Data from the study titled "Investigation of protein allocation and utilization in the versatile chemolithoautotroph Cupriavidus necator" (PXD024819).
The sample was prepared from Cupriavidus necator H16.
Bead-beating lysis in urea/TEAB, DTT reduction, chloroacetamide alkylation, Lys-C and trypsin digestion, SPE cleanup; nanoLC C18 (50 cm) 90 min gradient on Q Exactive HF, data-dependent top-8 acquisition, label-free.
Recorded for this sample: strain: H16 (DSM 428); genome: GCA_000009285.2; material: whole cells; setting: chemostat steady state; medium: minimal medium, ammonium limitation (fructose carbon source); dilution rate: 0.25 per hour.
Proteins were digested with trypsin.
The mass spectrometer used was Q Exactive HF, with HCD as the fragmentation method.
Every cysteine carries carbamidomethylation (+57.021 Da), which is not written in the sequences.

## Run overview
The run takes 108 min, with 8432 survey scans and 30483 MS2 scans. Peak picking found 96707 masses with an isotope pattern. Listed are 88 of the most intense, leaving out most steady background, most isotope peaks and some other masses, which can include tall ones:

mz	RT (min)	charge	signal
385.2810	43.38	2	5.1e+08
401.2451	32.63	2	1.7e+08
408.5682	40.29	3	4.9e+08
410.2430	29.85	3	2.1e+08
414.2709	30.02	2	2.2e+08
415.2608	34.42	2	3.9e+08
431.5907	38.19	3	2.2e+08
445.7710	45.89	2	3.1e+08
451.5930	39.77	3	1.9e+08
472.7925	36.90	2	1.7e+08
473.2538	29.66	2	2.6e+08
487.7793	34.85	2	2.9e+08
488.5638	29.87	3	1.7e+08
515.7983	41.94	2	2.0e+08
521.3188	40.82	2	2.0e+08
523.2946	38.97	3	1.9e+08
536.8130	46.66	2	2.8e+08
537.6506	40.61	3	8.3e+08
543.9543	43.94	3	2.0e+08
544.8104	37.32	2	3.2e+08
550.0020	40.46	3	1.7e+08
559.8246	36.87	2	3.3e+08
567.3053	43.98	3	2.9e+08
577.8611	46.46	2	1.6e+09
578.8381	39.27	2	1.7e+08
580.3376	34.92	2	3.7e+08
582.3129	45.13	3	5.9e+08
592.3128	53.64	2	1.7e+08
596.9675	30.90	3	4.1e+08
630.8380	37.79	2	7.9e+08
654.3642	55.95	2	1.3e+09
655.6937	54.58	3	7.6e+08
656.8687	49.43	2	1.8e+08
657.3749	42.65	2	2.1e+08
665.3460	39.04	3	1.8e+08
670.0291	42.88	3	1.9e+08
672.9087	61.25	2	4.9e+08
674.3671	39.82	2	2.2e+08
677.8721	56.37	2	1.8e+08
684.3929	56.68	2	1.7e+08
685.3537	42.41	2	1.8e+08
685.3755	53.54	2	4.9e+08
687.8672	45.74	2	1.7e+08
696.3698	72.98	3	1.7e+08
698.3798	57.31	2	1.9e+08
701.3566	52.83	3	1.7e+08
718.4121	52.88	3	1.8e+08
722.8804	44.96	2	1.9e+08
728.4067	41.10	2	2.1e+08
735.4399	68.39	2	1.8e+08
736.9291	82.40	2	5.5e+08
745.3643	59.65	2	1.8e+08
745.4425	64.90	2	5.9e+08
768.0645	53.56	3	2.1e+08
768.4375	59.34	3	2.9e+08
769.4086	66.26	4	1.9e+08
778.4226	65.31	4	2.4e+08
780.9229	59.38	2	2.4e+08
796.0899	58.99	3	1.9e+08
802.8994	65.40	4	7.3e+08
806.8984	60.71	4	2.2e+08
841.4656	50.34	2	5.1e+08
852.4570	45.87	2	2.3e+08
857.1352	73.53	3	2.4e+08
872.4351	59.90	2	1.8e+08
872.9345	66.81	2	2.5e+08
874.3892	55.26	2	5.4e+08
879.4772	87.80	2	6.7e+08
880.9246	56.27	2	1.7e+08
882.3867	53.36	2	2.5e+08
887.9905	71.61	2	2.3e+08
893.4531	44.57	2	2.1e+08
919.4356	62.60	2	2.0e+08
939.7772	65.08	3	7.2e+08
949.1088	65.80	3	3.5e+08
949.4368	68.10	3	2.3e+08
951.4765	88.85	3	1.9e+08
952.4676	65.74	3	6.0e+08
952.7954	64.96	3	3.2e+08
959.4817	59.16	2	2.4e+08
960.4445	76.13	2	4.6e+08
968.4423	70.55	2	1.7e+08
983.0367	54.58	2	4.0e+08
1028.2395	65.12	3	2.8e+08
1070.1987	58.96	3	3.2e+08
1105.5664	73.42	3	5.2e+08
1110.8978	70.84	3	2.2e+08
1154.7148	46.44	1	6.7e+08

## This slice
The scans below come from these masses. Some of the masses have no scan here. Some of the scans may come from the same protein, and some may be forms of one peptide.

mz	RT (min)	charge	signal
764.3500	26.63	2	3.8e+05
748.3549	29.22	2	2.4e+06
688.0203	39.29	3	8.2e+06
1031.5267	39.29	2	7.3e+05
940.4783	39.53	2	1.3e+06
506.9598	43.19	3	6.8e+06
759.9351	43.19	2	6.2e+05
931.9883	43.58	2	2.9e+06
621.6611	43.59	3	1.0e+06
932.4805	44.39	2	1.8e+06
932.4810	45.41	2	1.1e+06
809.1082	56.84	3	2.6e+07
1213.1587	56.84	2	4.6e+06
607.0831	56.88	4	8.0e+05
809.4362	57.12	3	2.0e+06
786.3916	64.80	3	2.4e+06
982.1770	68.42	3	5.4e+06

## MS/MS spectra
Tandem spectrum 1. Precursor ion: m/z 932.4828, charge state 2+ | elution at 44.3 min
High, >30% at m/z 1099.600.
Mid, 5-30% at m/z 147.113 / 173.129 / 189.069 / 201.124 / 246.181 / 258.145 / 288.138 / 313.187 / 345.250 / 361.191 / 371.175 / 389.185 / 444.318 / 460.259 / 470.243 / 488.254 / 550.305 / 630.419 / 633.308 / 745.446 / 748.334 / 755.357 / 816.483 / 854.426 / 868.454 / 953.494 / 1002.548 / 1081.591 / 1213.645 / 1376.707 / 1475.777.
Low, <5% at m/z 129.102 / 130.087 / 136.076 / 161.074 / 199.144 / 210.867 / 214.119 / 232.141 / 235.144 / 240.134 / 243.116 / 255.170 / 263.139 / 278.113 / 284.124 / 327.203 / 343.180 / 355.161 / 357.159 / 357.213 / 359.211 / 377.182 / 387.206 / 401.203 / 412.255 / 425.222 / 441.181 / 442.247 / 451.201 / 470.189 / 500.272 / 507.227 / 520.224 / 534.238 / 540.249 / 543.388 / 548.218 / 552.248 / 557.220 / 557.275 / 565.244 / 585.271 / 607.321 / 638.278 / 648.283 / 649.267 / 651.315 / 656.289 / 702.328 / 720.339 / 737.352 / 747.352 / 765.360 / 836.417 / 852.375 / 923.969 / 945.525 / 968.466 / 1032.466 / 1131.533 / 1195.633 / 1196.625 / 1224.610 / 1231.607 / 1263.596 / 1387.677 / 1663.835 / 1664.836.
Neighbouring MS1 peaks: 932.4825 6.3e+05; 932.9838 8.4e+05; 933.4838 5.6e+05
Leading candidate: TVGMVYNPGEAN(deam)SVVVVK - confident, 99%
Fragment annotation:
y1	147.113
y2	246.181
y3	345.250
y4	444.318
y5	543.388
y6	630.419
y7	745.446
y8	816.483
y9	945.525
y10	1002.548
y11	1099.600
y11 2+	550.305
y12	1213.645
y12 2+	607.321
y13	1376.707
y14	1475.777
y16	1663.835
b2	201.124
b3	258.145
b4	389.185
b5	488.254
b6	651.315
b7	765.360
y1-H2O	129.102
y1-NH3	130.087
y11-H2O	1081.591
y12-H2O	1195.633
y12-NH3	1196.625
b3-H2O	240.134
b4-H2O	371.175
b5-H2O	470.243
b6-H2O	633.308
b7-H2O	747.352
b7-NH3	748.334
a2	173.129
a4	361.191
a5	460.259
prec-NH3 2+	923.969
internal GM-CO	161.074
internal GM	189.069
internal VV	199.144
internal VY-CO	235.144
internal VY	263.139
internal YN	278.113
internal PGE	284.124
internal VGM	288.138
internal PGEA	355.161
internal VYN	377.182
internal VGMV	387.206
internal N(deam)SVV	401.203
internal GMVY	451.201
internal PGEAN(deam)	470.189
internal PGEAN(deam)S	557.220
Imm-Y	136.076
y16 isotope	1664.836

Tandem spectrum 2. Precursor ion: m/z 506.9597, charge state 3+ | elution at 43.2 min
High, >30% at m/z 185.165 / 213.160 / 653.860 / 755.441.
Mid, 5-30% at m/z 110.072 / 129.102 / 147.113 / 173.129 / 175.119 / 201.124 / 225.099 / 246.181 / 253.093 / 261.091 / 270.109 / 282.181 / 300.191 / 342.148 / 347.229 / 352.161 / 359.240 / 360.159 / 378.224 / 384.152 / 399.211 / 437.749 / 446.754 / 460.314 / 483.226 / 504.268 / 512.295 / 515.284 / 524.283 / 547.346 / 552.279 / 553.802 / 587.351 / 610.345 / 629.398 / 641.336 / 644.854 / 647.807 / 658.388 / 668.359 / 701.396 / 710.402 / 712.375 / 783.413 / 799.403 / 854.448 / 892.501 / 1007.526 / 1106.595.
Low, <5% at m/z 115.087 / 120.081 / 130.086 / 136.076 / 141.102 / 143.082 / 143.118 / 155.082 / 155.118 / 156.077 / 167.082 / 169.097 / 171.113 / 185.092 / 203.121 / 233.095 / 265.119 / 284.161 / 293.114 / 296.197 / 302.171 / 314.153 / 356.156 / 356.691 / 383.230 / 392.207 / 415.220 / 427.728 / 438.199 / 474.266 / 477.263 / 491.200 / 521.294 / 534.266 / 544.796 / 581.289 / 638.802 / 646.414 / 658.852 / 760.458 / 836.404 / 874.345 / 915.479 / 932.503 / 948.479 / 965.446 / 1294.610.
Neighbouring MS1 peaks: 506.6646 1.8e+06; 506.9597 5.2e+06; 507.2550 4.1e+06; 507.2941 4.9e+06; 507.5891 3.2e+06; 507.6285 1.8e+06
Leading candidate: VLSIVDHPALDAIR - confident, 99%
Fragment annotation:
y1	175.119
y3	359.240
y4	474.266
y5	587.351
y6	658.388
y7	755.441
y7 2+	378.224
y8	892.501
y8 2+	446.754
y9	1007.526
y9 2+	504.268
y10	1106.595
y10 2+	553.802
y11 2+	610.345
y12 2+	653.860
y13 2+	710.402
b2	213.160
b3	300.191
y8-H2O 2+	437.749
y10-H2O 2+	544.796
y12-H2O 2+	644.854
y13-H2O 2+	701.396
b3-H2O	282.181
a2	185.165
internal PA-CO	141.102
internal PA	169.097
internal LS-CO	173.129
internal LS	201.124
internal DH-CO	225.099
internal DH	253.093
internal VDH	352.161
internal SIVD	415.220
Imm-H	110.072
Probably co-isolated: EMVMPGDNVSITVK, charge 3, m/z 507.25; its peaks: y1 147.113, y2 246.181, b2 261.091, y3 347.229, b3 360.159, y4 460.314, b4 491.200, y5 547.346, y6 646.414, y7 760.458, b8 874.345, y9 932.503

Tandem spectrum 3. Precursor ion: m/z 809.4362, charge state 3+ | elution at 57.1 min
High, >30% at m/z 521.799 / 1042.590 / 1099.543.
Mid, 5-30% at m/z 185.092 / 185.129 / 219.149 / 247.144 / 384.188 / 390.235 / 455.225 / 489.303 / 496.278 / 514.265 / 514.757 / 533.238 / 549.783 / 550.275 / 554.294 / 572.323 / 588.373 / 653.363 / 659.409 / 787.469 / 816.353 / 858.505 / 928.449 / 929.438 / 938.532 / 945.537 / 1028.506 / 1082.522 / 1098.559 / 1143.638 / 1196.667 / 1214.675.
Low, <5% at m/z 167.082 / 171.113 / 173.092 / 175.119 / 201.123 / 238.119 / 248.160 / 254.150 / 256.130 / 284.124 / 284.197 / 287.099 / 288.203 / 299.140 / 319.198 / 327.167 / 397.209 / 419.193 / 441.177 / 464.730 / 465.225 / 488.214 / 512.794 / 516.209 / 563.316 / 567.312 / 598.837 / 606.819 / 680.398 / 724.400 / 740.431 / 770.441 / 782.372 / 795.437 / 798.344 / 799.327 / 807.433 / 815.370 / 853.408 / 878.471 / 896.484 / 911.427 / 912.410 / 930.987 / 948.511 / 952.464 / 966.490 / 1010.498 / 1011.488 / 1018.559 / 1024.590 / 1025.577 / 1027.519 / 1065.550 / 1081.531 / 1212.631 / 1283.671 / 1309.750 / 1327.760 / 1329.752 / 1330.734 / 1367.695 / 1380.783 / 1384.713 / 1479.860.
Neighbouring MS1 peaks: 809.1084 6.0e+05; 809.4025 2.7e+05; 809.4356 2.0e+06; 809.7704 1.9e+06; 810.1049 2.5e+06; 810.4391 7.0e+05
Leading candidate: FVGDNPN(deam)AIVAIATPSAQAVVAATK - probable, 85%; else FVGDN(deam)PNAIVAIATPSAQAVVAATK - unlikely, 10%
Localization is not certain.
Fragment annotation under the best match:
y2	248.160
y3	319.198
y4	390.235
y5	489.303
y6	588.373
y7	659.409
y8	787.469
y9	858.505
y10	945.537
y11	1042.590
y11 2+	521.799
y12	1143.638
y12 2+	572.323
y13	1214.675
y14	1327.760
b2	247.144
b4	419.193
b5	533.238
b8	816.353
b9	929.438
b10	1028.506
b11	1099.543
b12	1212.631
b13	1283.671
b14	1384.713
y8-NH3	770.441
y11-H2O 2+	512.794
y12-H2O 2+	563.316
y13-H2O	1196.667
y13-H2O 2+	598.837
y14-H2O	1309.750
y15-H2O	1380.783
y16-H2O	1479.860
y16-H2O 2+	740.431
y20-H2O 2+	938.532
b5-NH3	516.209
b8-H2O	798.344
b8-NH3	799.327
b9-H2O	911.427
b9-NH3	912.410
b10-H2O	1010.498
b10-NH3	1011.488
b11-H2O	1081.531
b11-NH3	1082.522
b14-NH3	1367.695
a2	219.149
internal PS-H2O	167.082
internal VA	171.113
internal AT	173.092
internal PS	185.092
internal AI	185.129
internal PSA-H2O	238.119
internal PSA	256.130
internal PN(deam)A	284.124
internal AIV	284.197
internal GDN	287.099
internal PSAQ	384.188
internal PN(deam)AI	397.209
internal PSAQA	455.225
internal PN(deam)AIV	496.278
internal PSAQAV	554.294
internal PN(deam)AIVA	567.312

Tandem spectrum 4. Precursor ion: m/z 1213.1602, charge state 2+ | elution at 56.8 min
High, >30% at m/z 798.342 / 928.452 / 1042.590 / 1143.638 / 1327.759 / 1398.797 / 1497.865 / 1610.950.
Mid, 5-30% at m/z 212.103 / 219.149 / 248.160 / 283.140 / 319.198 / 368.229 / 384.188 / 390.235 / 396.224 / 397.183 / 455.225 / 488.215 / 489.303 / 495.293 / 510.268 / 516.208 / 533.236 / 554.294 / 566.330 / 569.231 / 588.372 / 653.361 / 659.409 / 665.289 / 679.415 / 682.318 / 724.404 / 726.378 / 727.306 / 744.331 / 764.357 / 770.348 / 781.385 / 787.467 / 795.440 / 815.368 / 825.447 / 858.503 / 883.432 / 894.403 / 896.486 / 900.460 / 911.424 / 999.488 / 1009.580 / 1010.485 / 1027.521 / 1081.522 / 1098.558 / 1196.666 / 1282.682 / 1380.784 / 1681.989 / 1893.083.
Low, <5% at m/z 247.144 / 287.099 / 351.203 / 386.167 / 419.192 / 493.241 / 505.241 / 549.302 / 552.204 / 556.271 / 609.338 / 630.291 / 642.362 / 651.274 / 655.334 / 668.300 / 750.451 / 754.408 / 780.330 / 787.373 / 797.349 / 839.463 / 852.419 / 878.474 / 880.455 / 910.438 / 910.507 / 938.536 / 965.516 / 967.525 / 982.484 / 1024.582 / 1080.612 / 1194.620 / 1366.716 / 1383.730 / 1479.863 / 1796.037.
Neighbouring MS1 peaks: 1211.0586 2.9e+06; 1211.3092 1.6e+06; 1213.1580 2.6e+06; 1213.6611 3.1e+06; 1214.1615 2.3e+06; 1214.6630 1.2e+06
Against scan 3, this peptide measures about 0.98 Da lighter. Recurring here: scan 3's y5, y6, y7, y8, y9, y11, y12 and y14. Shifted by that mass: scan 3's b8 to 815.368, b9 to 928.452, b10 to 1027.521, b11 to 1098.558, b13 to 1282.682.
Leading candidate: FVGDNPNAIVAIATPSAQAVVAATK - confident, 99%
Fragment annotation:
y2	248.160
y3	319.198
y4	390.235
y5	489.303
y6	588.372
y7	659.409
y8	787.467
y9	858.503
y11	1042.590
y12	1143.638
y14	1327.759
y15	1398.797
y16	1497.865
y17	1610.950
y18	1681.989
y19	1796.037
y20	1893.083
b2	247.144
b4	419.192
b5	533.236
b6	630.291
b7	744.331
b8	815.368
b9	928.452
b10	1027.521
b11	1098.558
b13	1282.682
b14	1383.730
y11-H2O	1024.582
y13-H2O	1196.666
y15-H2O	1380.784
y16-H2O	1479.863
y20-NH3 2+	938.536
b5-NH3	516.208
b7-NH3	727.306
b8-NH3	798.342
b9-H2O	910.438
b9-NH3	911.424
b10-NH3	1010.485
b11-NH3	1081.522
b12-NH3	1194.620
a2	219.149
a5	505.241
a8	787.373
a9	900.460
internal NP	212.103
internal PNA	283.140
internal GDN	287.099
internal PSAQ	384.188
internal VGDN	386.167
internal PNAI	396.224
internal NPNA	397.183
internal PSAQA	455.225
internal PNAIV	495.293
internal PSAQAV	554.294
internal PNAIVA	566.330

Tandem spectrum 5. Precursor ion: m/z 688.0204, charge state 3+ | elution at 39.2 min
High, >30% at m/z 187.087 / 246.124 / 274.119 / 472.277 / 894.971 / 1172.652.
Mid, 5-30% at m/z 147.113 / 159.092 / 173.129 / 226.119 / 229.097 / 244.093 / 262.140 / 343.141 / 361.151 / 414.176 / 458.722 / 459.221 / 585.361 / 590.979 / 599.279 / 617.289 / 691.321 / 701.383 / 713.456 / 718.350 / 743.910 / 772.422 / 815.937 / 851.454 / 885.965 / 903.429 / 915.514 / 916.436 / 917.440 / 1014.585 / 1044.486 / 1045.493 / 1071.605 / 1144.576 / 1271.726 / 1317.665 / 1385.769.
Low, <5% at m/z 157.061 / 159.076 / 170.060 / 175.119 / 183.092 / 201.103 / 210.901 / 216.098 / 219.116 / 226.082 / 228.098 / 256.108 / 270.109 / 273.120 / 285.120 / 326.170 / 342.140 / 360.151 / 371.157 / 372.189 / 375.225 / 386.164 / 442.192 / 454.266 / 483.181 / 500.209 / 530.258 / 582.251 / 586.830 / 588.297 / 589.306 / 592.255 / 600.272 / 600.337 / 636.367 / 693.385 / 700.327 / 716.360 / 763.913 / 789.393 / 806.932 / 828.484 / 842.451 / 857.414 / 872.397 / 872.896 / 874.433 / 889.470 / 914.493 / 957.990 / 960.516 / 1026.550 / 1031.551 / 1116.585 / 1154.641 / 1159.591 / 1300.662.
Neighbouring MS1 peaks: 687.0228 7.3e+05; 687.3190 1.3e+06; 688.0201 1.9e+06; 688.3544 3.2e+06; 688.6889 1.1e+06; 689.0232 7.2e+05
Leading candidate: SWSASGTNVTGVSDKLPLDK - confident, 99%
Fragment annotation:
y1	147.113
y2	262.140
y3	375.225
y4	472.277
y5	585.361
y6	713.456
y7	828.484
y8	915.514
y9	1014.585
y10	1071.605
y11	1172.652
y11 2+	586.830
y12	1271.726
y12 2+	636.367
y13	1385.769
y13 2+	693.385
y14 2+	743.910
y15 2+	772.422
y16 2+	815.937
y17 2+	851.454
y18 2+	894.971
b2	274.119
b3	361.151
y4-H2O	454.266
y11-H2O	1154.641
y15-NH3 2+	763.913
y16-H2O 2+	806.932
y17-H2O 2+	842.451
y18-H2O 2+	885.965
b2-H2O	256.108
b3-H2O	343.141
b4-H2O	414.176
b9-H2O	872.397
a2	246.124
internal SA	159.076
internal TN	216.098
internal GTN	273.120
internal PLD	326.170
internal SGTN	360.151
internal GTNV	372.189
Imm-W	159.092

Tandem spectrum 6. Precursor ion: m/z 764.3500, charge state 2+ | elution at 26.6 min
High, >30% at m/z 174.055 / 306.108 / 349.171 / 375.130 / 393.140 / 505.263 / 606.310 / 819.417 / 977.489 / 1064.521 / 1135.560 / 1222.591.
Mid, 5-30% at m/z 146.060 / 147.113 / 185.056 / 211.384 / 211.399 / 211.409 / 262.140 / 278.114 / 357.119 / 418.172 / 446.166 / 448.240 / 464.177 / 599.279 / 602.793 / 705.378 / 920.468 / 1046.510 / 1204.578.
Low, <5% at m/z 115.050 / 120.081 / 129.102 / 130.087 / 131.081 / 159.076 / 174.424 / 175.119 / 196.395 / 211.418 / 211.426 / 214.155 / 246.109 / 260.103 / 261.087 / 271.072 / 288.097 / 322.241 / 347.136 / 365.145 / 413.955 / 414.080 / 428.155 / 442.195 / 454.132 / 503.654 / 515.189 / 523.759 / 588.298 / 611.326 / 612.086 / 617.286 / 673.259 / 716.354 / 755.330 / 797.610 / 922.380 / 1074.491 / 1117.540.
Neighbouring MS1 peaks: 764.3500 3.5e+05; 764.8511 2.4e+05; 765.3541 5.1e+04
Leading candidate: SW(diox)SASGTNVTGVSDK - probable, 90%
Fragment annotation:
y1	147.113
y2	262.140
y3	349.171
y4	448.240
y5	505.263
y6	606.310
y7	705.378
y8	819.417
y9	920.468
y10	977.489
y11	1064.521
y12	1135.560
y13	1222.591
b2	306.108
b3	393.140
b4	464.177
y1-H2O	129.102
y1-NH3	130.087
y6-H2O	588.298
y11-H2O	1046.510
y11-H2O 2+	523.759
y12-H2O	1117.540
y13-H2O	1204.578
y13-H2O 2+	602.793
b2-H2O	288.097
b3-H2O	375.130
b4-H2O	446.166
a2	278.114
a3	365.145
internal SA-CO	131.081
internal SA	159.076
internal SAS	246.109

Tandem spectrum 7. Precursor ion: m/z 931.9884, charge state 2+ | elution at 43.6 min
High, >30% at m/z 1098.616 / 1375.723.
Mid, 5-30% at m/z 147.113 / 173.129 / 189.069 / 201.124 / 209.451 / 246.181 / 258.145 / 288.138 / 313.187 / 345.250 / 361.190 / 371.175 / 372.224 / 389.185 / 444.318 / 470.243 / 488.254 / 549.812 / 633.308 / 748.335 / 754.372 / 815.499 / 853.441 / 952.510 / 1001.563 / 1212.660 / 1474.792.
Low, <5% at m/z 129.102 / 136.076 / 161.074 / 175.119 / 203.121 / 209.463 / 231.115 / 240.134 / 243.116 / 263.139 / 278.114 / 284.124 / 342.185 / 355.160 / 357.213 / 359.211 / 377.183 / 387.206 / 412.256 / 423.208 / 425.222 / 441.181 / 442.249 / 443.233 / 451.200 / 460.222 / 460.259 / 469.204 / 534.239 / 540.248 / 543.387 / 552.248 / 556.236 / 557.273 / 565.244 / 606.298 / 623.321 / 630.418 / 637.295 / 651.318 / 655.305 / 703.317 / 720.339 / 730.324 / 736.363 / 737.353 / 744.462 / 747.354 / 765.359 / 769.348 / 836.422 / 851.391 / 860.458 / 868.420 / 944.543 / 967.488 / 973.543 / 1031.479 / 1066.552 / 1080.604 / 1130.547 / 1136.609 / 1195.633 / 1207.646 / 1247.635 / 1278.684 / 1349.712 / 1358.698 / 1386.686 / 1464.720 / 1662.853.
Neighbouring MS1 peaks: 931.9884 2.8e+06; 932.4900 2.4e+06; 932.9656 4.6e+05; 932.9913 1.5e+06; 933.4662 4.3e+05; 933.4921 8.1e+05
Relative to scan 1, the neutral mass is about 0.99 Da lighter. Recurring here: that scan's b6, b7, y1, y2, y3, y4, y5 and y6. Moved by the same mass: scan 1's y7 to 744.462, y8 to 815.499, y9 to 944.543, y10 to 1001.563, y11 to 1098.616.
Leading candidate: TVGMVYNPGEANSVVVVK - confident, 99%
Fragment annotation:
y1	147.113
y2	246.181
y3	345.250
y4	444.318
y5	543.387
y6	630.418
y7	744.462
y8	815.499
y9	944.543
y10	1001.563
y11	1098.616
y11 2+	549.812
y12	1212.660
y13	1375.723
y14	1474.792
y16	1662.853
b2	201.124
b3	258.145
b4	389.185
b5	488.254
b6	651.318
b7	765.359
y1-H2O	129.102
y11-H2O	1080.604
y12-NH3	1195.633
y13-NH3	1358.698
b3-H2O	240.134
b4-H2O	371.175
b5-H2O	470.243
b6-H2O	633.308
b7-H2O	747.354
b7-NH3	748.335
a2	173.129
a4	361.190
a5	460.259
a6	623.321
internal GM-CO	161.074
internal GM	189.069
internal MV-CO	203.121
internal MV	231.115
internal VY	263.139
internal YN	278.114
internal PGE	284.124
internal VGM	288.138
internal PGEA	355.160
internal VYN	377.183
internal VGMV	387.206
internal GMVY	451.200
internal PGEAN	469.204
internal PGEANS	556.236
Imm-Y	136.076

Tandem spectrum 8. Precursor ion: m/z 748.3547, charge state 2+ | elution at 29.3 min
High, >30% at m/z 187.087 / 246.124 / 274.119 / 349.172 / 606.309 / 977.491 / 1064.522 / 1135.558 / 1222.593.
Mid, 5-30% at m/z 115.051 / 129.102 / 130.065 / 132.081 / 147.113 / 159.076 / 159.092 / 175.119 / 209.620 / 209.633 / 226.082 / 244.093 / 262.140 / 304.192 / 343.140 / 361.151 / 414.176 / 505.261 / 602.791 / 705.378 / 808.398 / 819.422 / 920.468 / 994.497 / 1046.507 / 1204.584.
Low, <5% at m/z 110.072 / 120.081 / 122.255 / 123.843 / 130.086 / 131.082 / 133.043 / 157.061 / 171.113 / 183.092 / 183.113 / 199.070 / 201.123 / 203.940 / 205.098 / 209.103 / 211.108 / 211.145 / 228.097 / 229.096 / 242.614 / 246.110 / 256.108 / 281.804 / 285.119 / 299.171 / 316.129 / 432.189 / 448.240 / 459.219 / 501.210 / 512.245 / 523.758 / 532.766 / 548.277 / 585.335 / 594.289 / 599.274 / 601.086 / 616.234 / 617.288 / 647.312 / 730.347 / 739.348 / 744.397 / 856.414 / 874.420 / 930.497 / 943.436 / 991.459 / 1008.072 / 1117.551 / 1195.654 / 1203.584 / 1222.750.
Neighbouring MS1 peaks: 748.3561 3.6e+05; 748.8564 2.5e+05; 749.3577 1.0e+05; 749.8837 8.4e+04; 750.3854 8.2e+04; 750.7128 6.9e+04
Against scan 6, this peptide measures about 31.99 Da lighter. The peaks in common include that scan's y6, y7, y8, y9, y10, y11, y12 and y13. Shifted by that mass: scan 6's b2 to 274.119, b3 to 361.151, b4 to 432.189.
Leading candidate: SWSASGTNVTGVSDK - confident, 99%
Fragment annotation:
y1	147.113
y2	262.140
y3	349.172
y4	448.240
y5	505.261
y6	606.309
y7	705.378
y8	819.422
y9	920.468
y10	977.491
y11	1064.522
y11 2+	532.766
y12	1135.558
y13	1222.593
b2	274.119
b3	361.151
b4	432.189
y1-H2O	129.102
y1-NH3	130.086
y11-H2O	1046.507
y11-H2O 2+	523.758
y12-H2O	1117.551
y13-H2O	1204.584
y13-H2O 2+	602.791
b2-H2O	256.108
b3-H2O	343.140
b4-H2O	414.176
b5-H2O	501.210
a2	246.124
prec-H2O 2+	739.348
internal SA-CO	131.082
internal SA	159.076
internal VT-H2O	183.113
internal VT	201.123
internal SAS-H2O	228.097
internal SAS	246.110
Imm-W	159.092

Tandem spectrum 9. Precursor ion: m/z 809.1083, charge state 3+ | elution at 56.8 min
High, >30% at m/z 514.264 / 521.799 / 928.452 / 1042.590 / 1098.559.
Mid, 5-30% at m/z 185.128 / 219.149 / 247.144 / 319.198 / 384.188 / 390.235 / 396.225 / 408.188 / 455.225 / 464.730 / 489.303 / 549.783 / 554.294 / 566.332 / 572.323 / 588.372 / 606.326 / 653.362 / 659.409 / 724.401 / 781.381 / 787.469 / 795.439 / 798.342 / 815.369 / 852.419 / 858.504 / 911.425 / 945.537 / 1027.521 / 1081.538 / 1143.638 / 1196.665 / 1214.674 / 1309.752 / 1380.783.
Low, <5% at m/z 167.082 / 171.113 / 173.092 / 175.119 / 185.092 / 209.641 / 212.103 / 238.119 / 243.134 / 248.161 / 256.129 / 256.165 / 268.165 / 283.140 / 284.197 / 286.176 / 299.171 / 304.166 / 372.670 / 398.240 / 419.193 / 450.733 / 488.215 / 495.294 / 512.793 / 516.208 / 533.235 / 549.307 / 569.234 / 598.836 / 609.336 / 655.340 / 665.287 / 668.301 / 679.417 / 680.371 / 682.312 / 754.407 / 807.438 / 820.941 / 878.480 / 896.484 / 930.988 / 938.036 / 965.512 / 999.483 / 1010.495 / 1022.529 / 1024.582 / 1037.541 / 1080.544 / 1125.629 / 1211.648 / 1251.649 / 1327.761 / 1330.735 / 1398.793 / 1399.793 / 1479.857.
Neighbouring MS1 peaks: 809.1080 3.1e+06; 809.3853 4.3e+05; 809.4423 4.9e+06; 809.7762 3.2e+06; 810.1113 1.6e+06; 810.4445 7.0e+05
The same neutral mass as scan 4, at another charge and at about the same time. Recurring here: that scan's y6, y7, y8, y9, y11, y12, y14 and y15.
Leading candidate: FVGDNPNAIVAIATPSAQAVVAATK - confident, 99%
Fragment annotation:
y2	248.161
y3	319.198
y4	390.235
y5	489.303
y6	588.372
y7	659.409
y8	787.469
y9	858.504
y10	945.537
y11	1042.590
y11 2+	521.799
y12	1143.638
y12 2+	572.323
y13	1214.674
y14	1327.761
y15	1398.793
b2	247.144
b3	304.166
b4	419.193
b5	533.235
b8	815.369
b9	928.452
b10	1027.521
b11	1098.559
b12	1211.648
y6-NH3 2+	286.176
y11-H2O	1024.582
y11-H2O 2+	512.793
y12-H2O	1125.629
y13-H2O	1196.665
y13-H2O 2+	598.836
y14-H2O	1309.752
y15-H2O	1380.783
y16-H2O	1479.857
y20-H2O 2+	938.036
b5-NH3	516.208
b8-NH3	798.342
b9-NH3	911.425
b10-NH3	1010.495
b11-H2O	1080.544
b11-NH3	1081.538
a2	219.149
internal PS-H2O	167.082
internal VA	171.113
internal AT	173.092
internal PS	185.092
internal AI	185.128
internal NP	212.103
internal PSA-H2O	238.119
internal PSA	256.129
internal AIA	256.165
internal PNA	283.140
internal AIV	284.197
internal NAI	299.171
internal PSAQ	384.188
internal PNAI	396.225
internal NAIV	398.240
internal PSAQA	455.225
internal PNAIV	495.294
internal PSAQAV	554.294
internal PNAIVA	566.332
y15 isotope	1399.793

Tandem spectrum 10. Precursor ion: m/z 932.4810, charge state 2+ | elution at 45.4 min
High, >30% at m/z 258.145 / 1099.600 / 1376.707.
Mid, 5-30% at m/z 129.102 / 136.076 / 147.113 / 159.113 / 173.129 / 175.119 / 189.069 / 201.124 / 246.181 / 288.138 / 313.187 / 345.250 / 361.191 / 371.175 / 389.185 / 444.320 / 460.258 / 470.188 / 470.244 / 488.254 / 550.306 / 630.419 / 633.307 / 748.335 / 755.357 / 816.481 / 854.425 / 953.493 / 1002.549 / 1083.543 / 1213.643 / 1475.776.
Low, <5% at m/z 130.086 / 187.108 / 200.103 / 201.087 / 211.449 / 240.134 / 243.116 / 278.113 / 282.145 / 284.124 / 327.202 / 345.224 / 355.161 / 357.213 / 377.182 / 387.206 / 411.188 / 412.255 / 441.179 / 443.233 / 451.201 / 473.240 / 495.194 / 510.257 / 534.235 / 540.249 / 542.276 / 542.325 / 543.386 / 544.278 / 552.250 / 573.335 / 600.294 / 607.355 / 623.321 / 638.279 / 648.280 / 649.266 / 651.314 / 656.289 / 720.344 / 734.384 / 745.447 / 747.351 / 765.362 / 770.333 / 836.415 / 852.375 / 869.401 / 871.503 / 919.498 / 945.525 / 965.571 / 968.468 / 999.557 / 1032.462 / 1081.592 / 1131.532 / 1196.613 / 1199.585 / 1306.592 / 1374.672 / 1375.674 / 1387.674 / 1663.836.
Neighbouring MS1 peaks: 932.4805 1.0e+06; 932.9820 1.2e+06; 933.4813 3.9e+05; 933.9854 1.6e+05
The same precursor as scan 1. Recurring here: scan 1's y9, y10, y11, y11 2+, y12, y13, y14 and y16.
Leading candidate: TVGMVYNPGEAN(deam)SVVVVK - confident, 99%
Fragment annotation:
y1	147.113
y2	246.181
y3	345.250
y4	444.320
y5	543.386
y6	630.419
y7	745.447
y8	816.481
y9	945.525
y10	1002.549
y11	1099.600
y11 2+	550.306
y12	1213.643
y13	1376.707
y14	1475.776
y16	1663.836
b2	201.124
b3	258.145
b4	389.185
b5	488.254
b6	651.314
b7	765.362
y1-H2O	129.102
y1-NH3	130.086
y11-H2O	1081.592
y12-NH3	1196.613
b3-H2O	240.134
b4-H2O	371.175
b5-H2O	470.244
b6-H2O	633.307
b7-H2O	747.351
b7-NH3	748.335
a2	173.129
a4	361.191
a5	460.258
a6	623.321
internal SV-CO	159.113
internal SV	187.108
internal GM	189.069
internal EA	201.087
internal YN	278.113
internal PGE	284.124
internal VGM	288.138
internal PGEA	355.161
internal VYN	377.182
internal VGMV	387.206
internal GMVY	451.201
internal PGEAN(deam)	470.188
Imm-Y	136.076

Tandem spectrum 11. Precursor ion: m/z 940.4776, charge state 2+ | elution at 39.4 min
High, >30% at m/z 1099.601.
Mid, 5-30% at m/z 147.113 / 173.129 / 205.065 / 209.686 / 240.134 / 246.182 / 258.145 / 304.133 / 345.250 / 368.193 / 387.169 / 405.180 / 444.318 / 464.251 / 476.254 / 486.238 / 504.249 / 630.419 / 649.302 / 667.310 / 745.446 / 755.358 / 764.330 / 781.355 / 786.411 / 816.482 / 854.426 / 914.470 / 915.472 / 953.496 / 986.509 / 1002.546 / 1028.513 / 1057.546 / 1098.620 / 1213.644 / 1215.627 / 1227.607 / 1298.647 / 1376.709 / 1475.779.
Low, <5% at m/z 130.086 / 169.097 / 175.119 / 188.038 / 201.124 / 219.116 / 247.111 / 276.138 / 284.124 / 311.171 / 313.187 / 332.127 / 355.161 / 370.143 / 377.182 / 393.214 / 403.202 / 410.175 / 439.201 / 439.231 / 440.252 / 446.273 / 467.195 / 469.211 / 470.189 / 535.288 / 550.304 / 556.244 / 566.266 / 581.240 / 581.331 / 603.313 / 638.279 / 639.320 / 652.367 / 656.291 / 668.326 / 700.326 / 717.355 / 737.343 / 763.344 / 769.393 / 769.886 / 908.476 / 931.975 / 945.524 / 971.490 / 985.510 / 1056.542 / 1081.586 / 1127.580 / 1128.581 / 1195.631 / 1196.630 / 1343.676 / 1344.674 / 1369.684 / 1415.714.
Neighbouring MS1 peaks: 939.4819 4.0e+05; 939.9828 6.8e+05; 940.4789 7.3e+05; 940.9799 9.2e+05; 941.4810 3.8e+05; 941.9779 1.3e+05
Against scan 1, this peptide measures about 15.99 Da heavier. The peaks in common include that scan's y8, y9, y10, y11, y11 2+, y12, y13 and y14. Moved by the same mass: scan 1's b4 to 405.180, b5 to 504.249, b6 to 667.310, b7 to 781.355.
Leading candidate: TVGM(ox)VYNPGEAN(deam)SVVVVK - confident, 99%
Fragment annotation:
y1	147.113
y2	246.182
y3	345.250
y4	444.318
y6	630.419
y7	745.446
y8	816.482
y9	945.524
y10	1002.546
y11	1099.601
y11 2+	550.304
y12	1213.644
y13	1376.709
y14	1475.779
b2	201.124
b3	258.145
b4	405.180
b5	504.249
b6	667.310
b7	781.355
y1-NH3	130.086
y11-H2O	1081.586
y12-H2O	1195.631
b3-H2O	240.134
b4-H2O	387.169
b5-CH4SO	440.252
b5-H2O	486.238
b6-CH4SO	603.313
b6-H2O	649.302
b7-CH4SO	717.355
b7-H2O	763.344
b7-NH3	764.330
a2	173.129
a5	476.254
a6	639.320
prec-CH4SO 2+	908.476
internal GM(ox)	205.065
internal M(ox)V-CO	219.116
internal M(ox)V	247.111
internal PGE	284.124
internal VGM(ox)	304.133
internal PGEA	355.161
internal VYN	377.182
internal VGM(ox)V	403.202
internal M(ox)VY	410.175
internal GM(ox)VY	467.195
internal PGEAN(deam)	470.189
y12-H2O isotope	1196.630

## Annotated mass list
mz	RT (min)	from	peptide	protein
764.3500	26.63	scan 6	SW(diox)SASGTNVTGVSDK	ABC transporter substrate-binding protein (Q0KBT6)
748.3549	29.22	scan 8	SWSASGTNVTGVSDK	ABC transporter substrate-binding protein (Q0KBT6)
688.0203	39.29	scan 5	SWSASGTNVTGVSDKLPLDK	ABC transporter substrate-binding protein (Q0KBT6)
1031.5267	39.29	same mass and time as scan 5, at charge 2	SWSASGTNVTGVSDKLPLDK	ABC transporter substrate-binding protein (Q0KBT6)
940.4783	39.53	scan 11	TVGM(ox)VYNPGEAN(deam)SVVVVK	ABC transporter substrate-binding protein (Q0KBT6)
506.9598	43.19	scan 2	VLSIVDHPALDAIR	ABC transporter substrate-binding protein (Q0KBT6)
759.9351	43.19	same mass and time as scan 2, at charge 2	VLSIVDHPALDAIR	ABC transporter substrate-binding protein (Q0KBT6)
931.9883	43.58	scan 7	TVGMVYNPGEANSVVVVK	ABC transporter substrate-binding protein (Q0KBT6)
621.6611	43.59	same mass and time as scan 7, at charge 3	TVGMVYNPGEANSVVVVK	ABC transporter substrate-binding protein (Q0KBT6)
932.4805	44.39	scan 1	TVGMVYNPGEAN(deam)SVVVVK	ABC transporter substrate-binding protein (Q0KBT6)
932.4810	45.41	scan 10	TVGMVYNPGEAN(deam)SVVVVK	ABC transporter substrate-binding protein (Q0KBT6)
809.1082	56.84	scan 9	FVGDNPNAIVAIATPSAQAVVAATK	ABC transporter substrate-binding protein (Q0KBT6)
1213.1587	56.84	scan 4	FVGDNPNAIVAIATPSAQAVVAATK	ABC transporter substrate-binding protein (Q0KBT6)
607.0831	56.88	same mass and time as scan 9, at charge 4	FVGDNPNAIVAIATPSAQAVVAATK	ABC transporter substrate-binding protein (Q0KBT6)
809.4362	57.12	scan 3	FVGDNPN(deam)AIVAIATPSAQAVVAATK (site uncertain)	ABC transporter substrate-binding protein (Q0KBT6)
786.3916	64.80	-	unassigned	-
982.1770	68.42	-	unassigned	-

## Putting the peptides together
- Scans 1, 2, 3, 4, 5, 6, 7, 8, 9, 10 and 11: 5 peptides of ABC transporter substrate-binding protein (H16_A1399, Q0KBT6). These scans cover residues 35-48, 87-111, 131-150 and 164-181 of its 325 residues.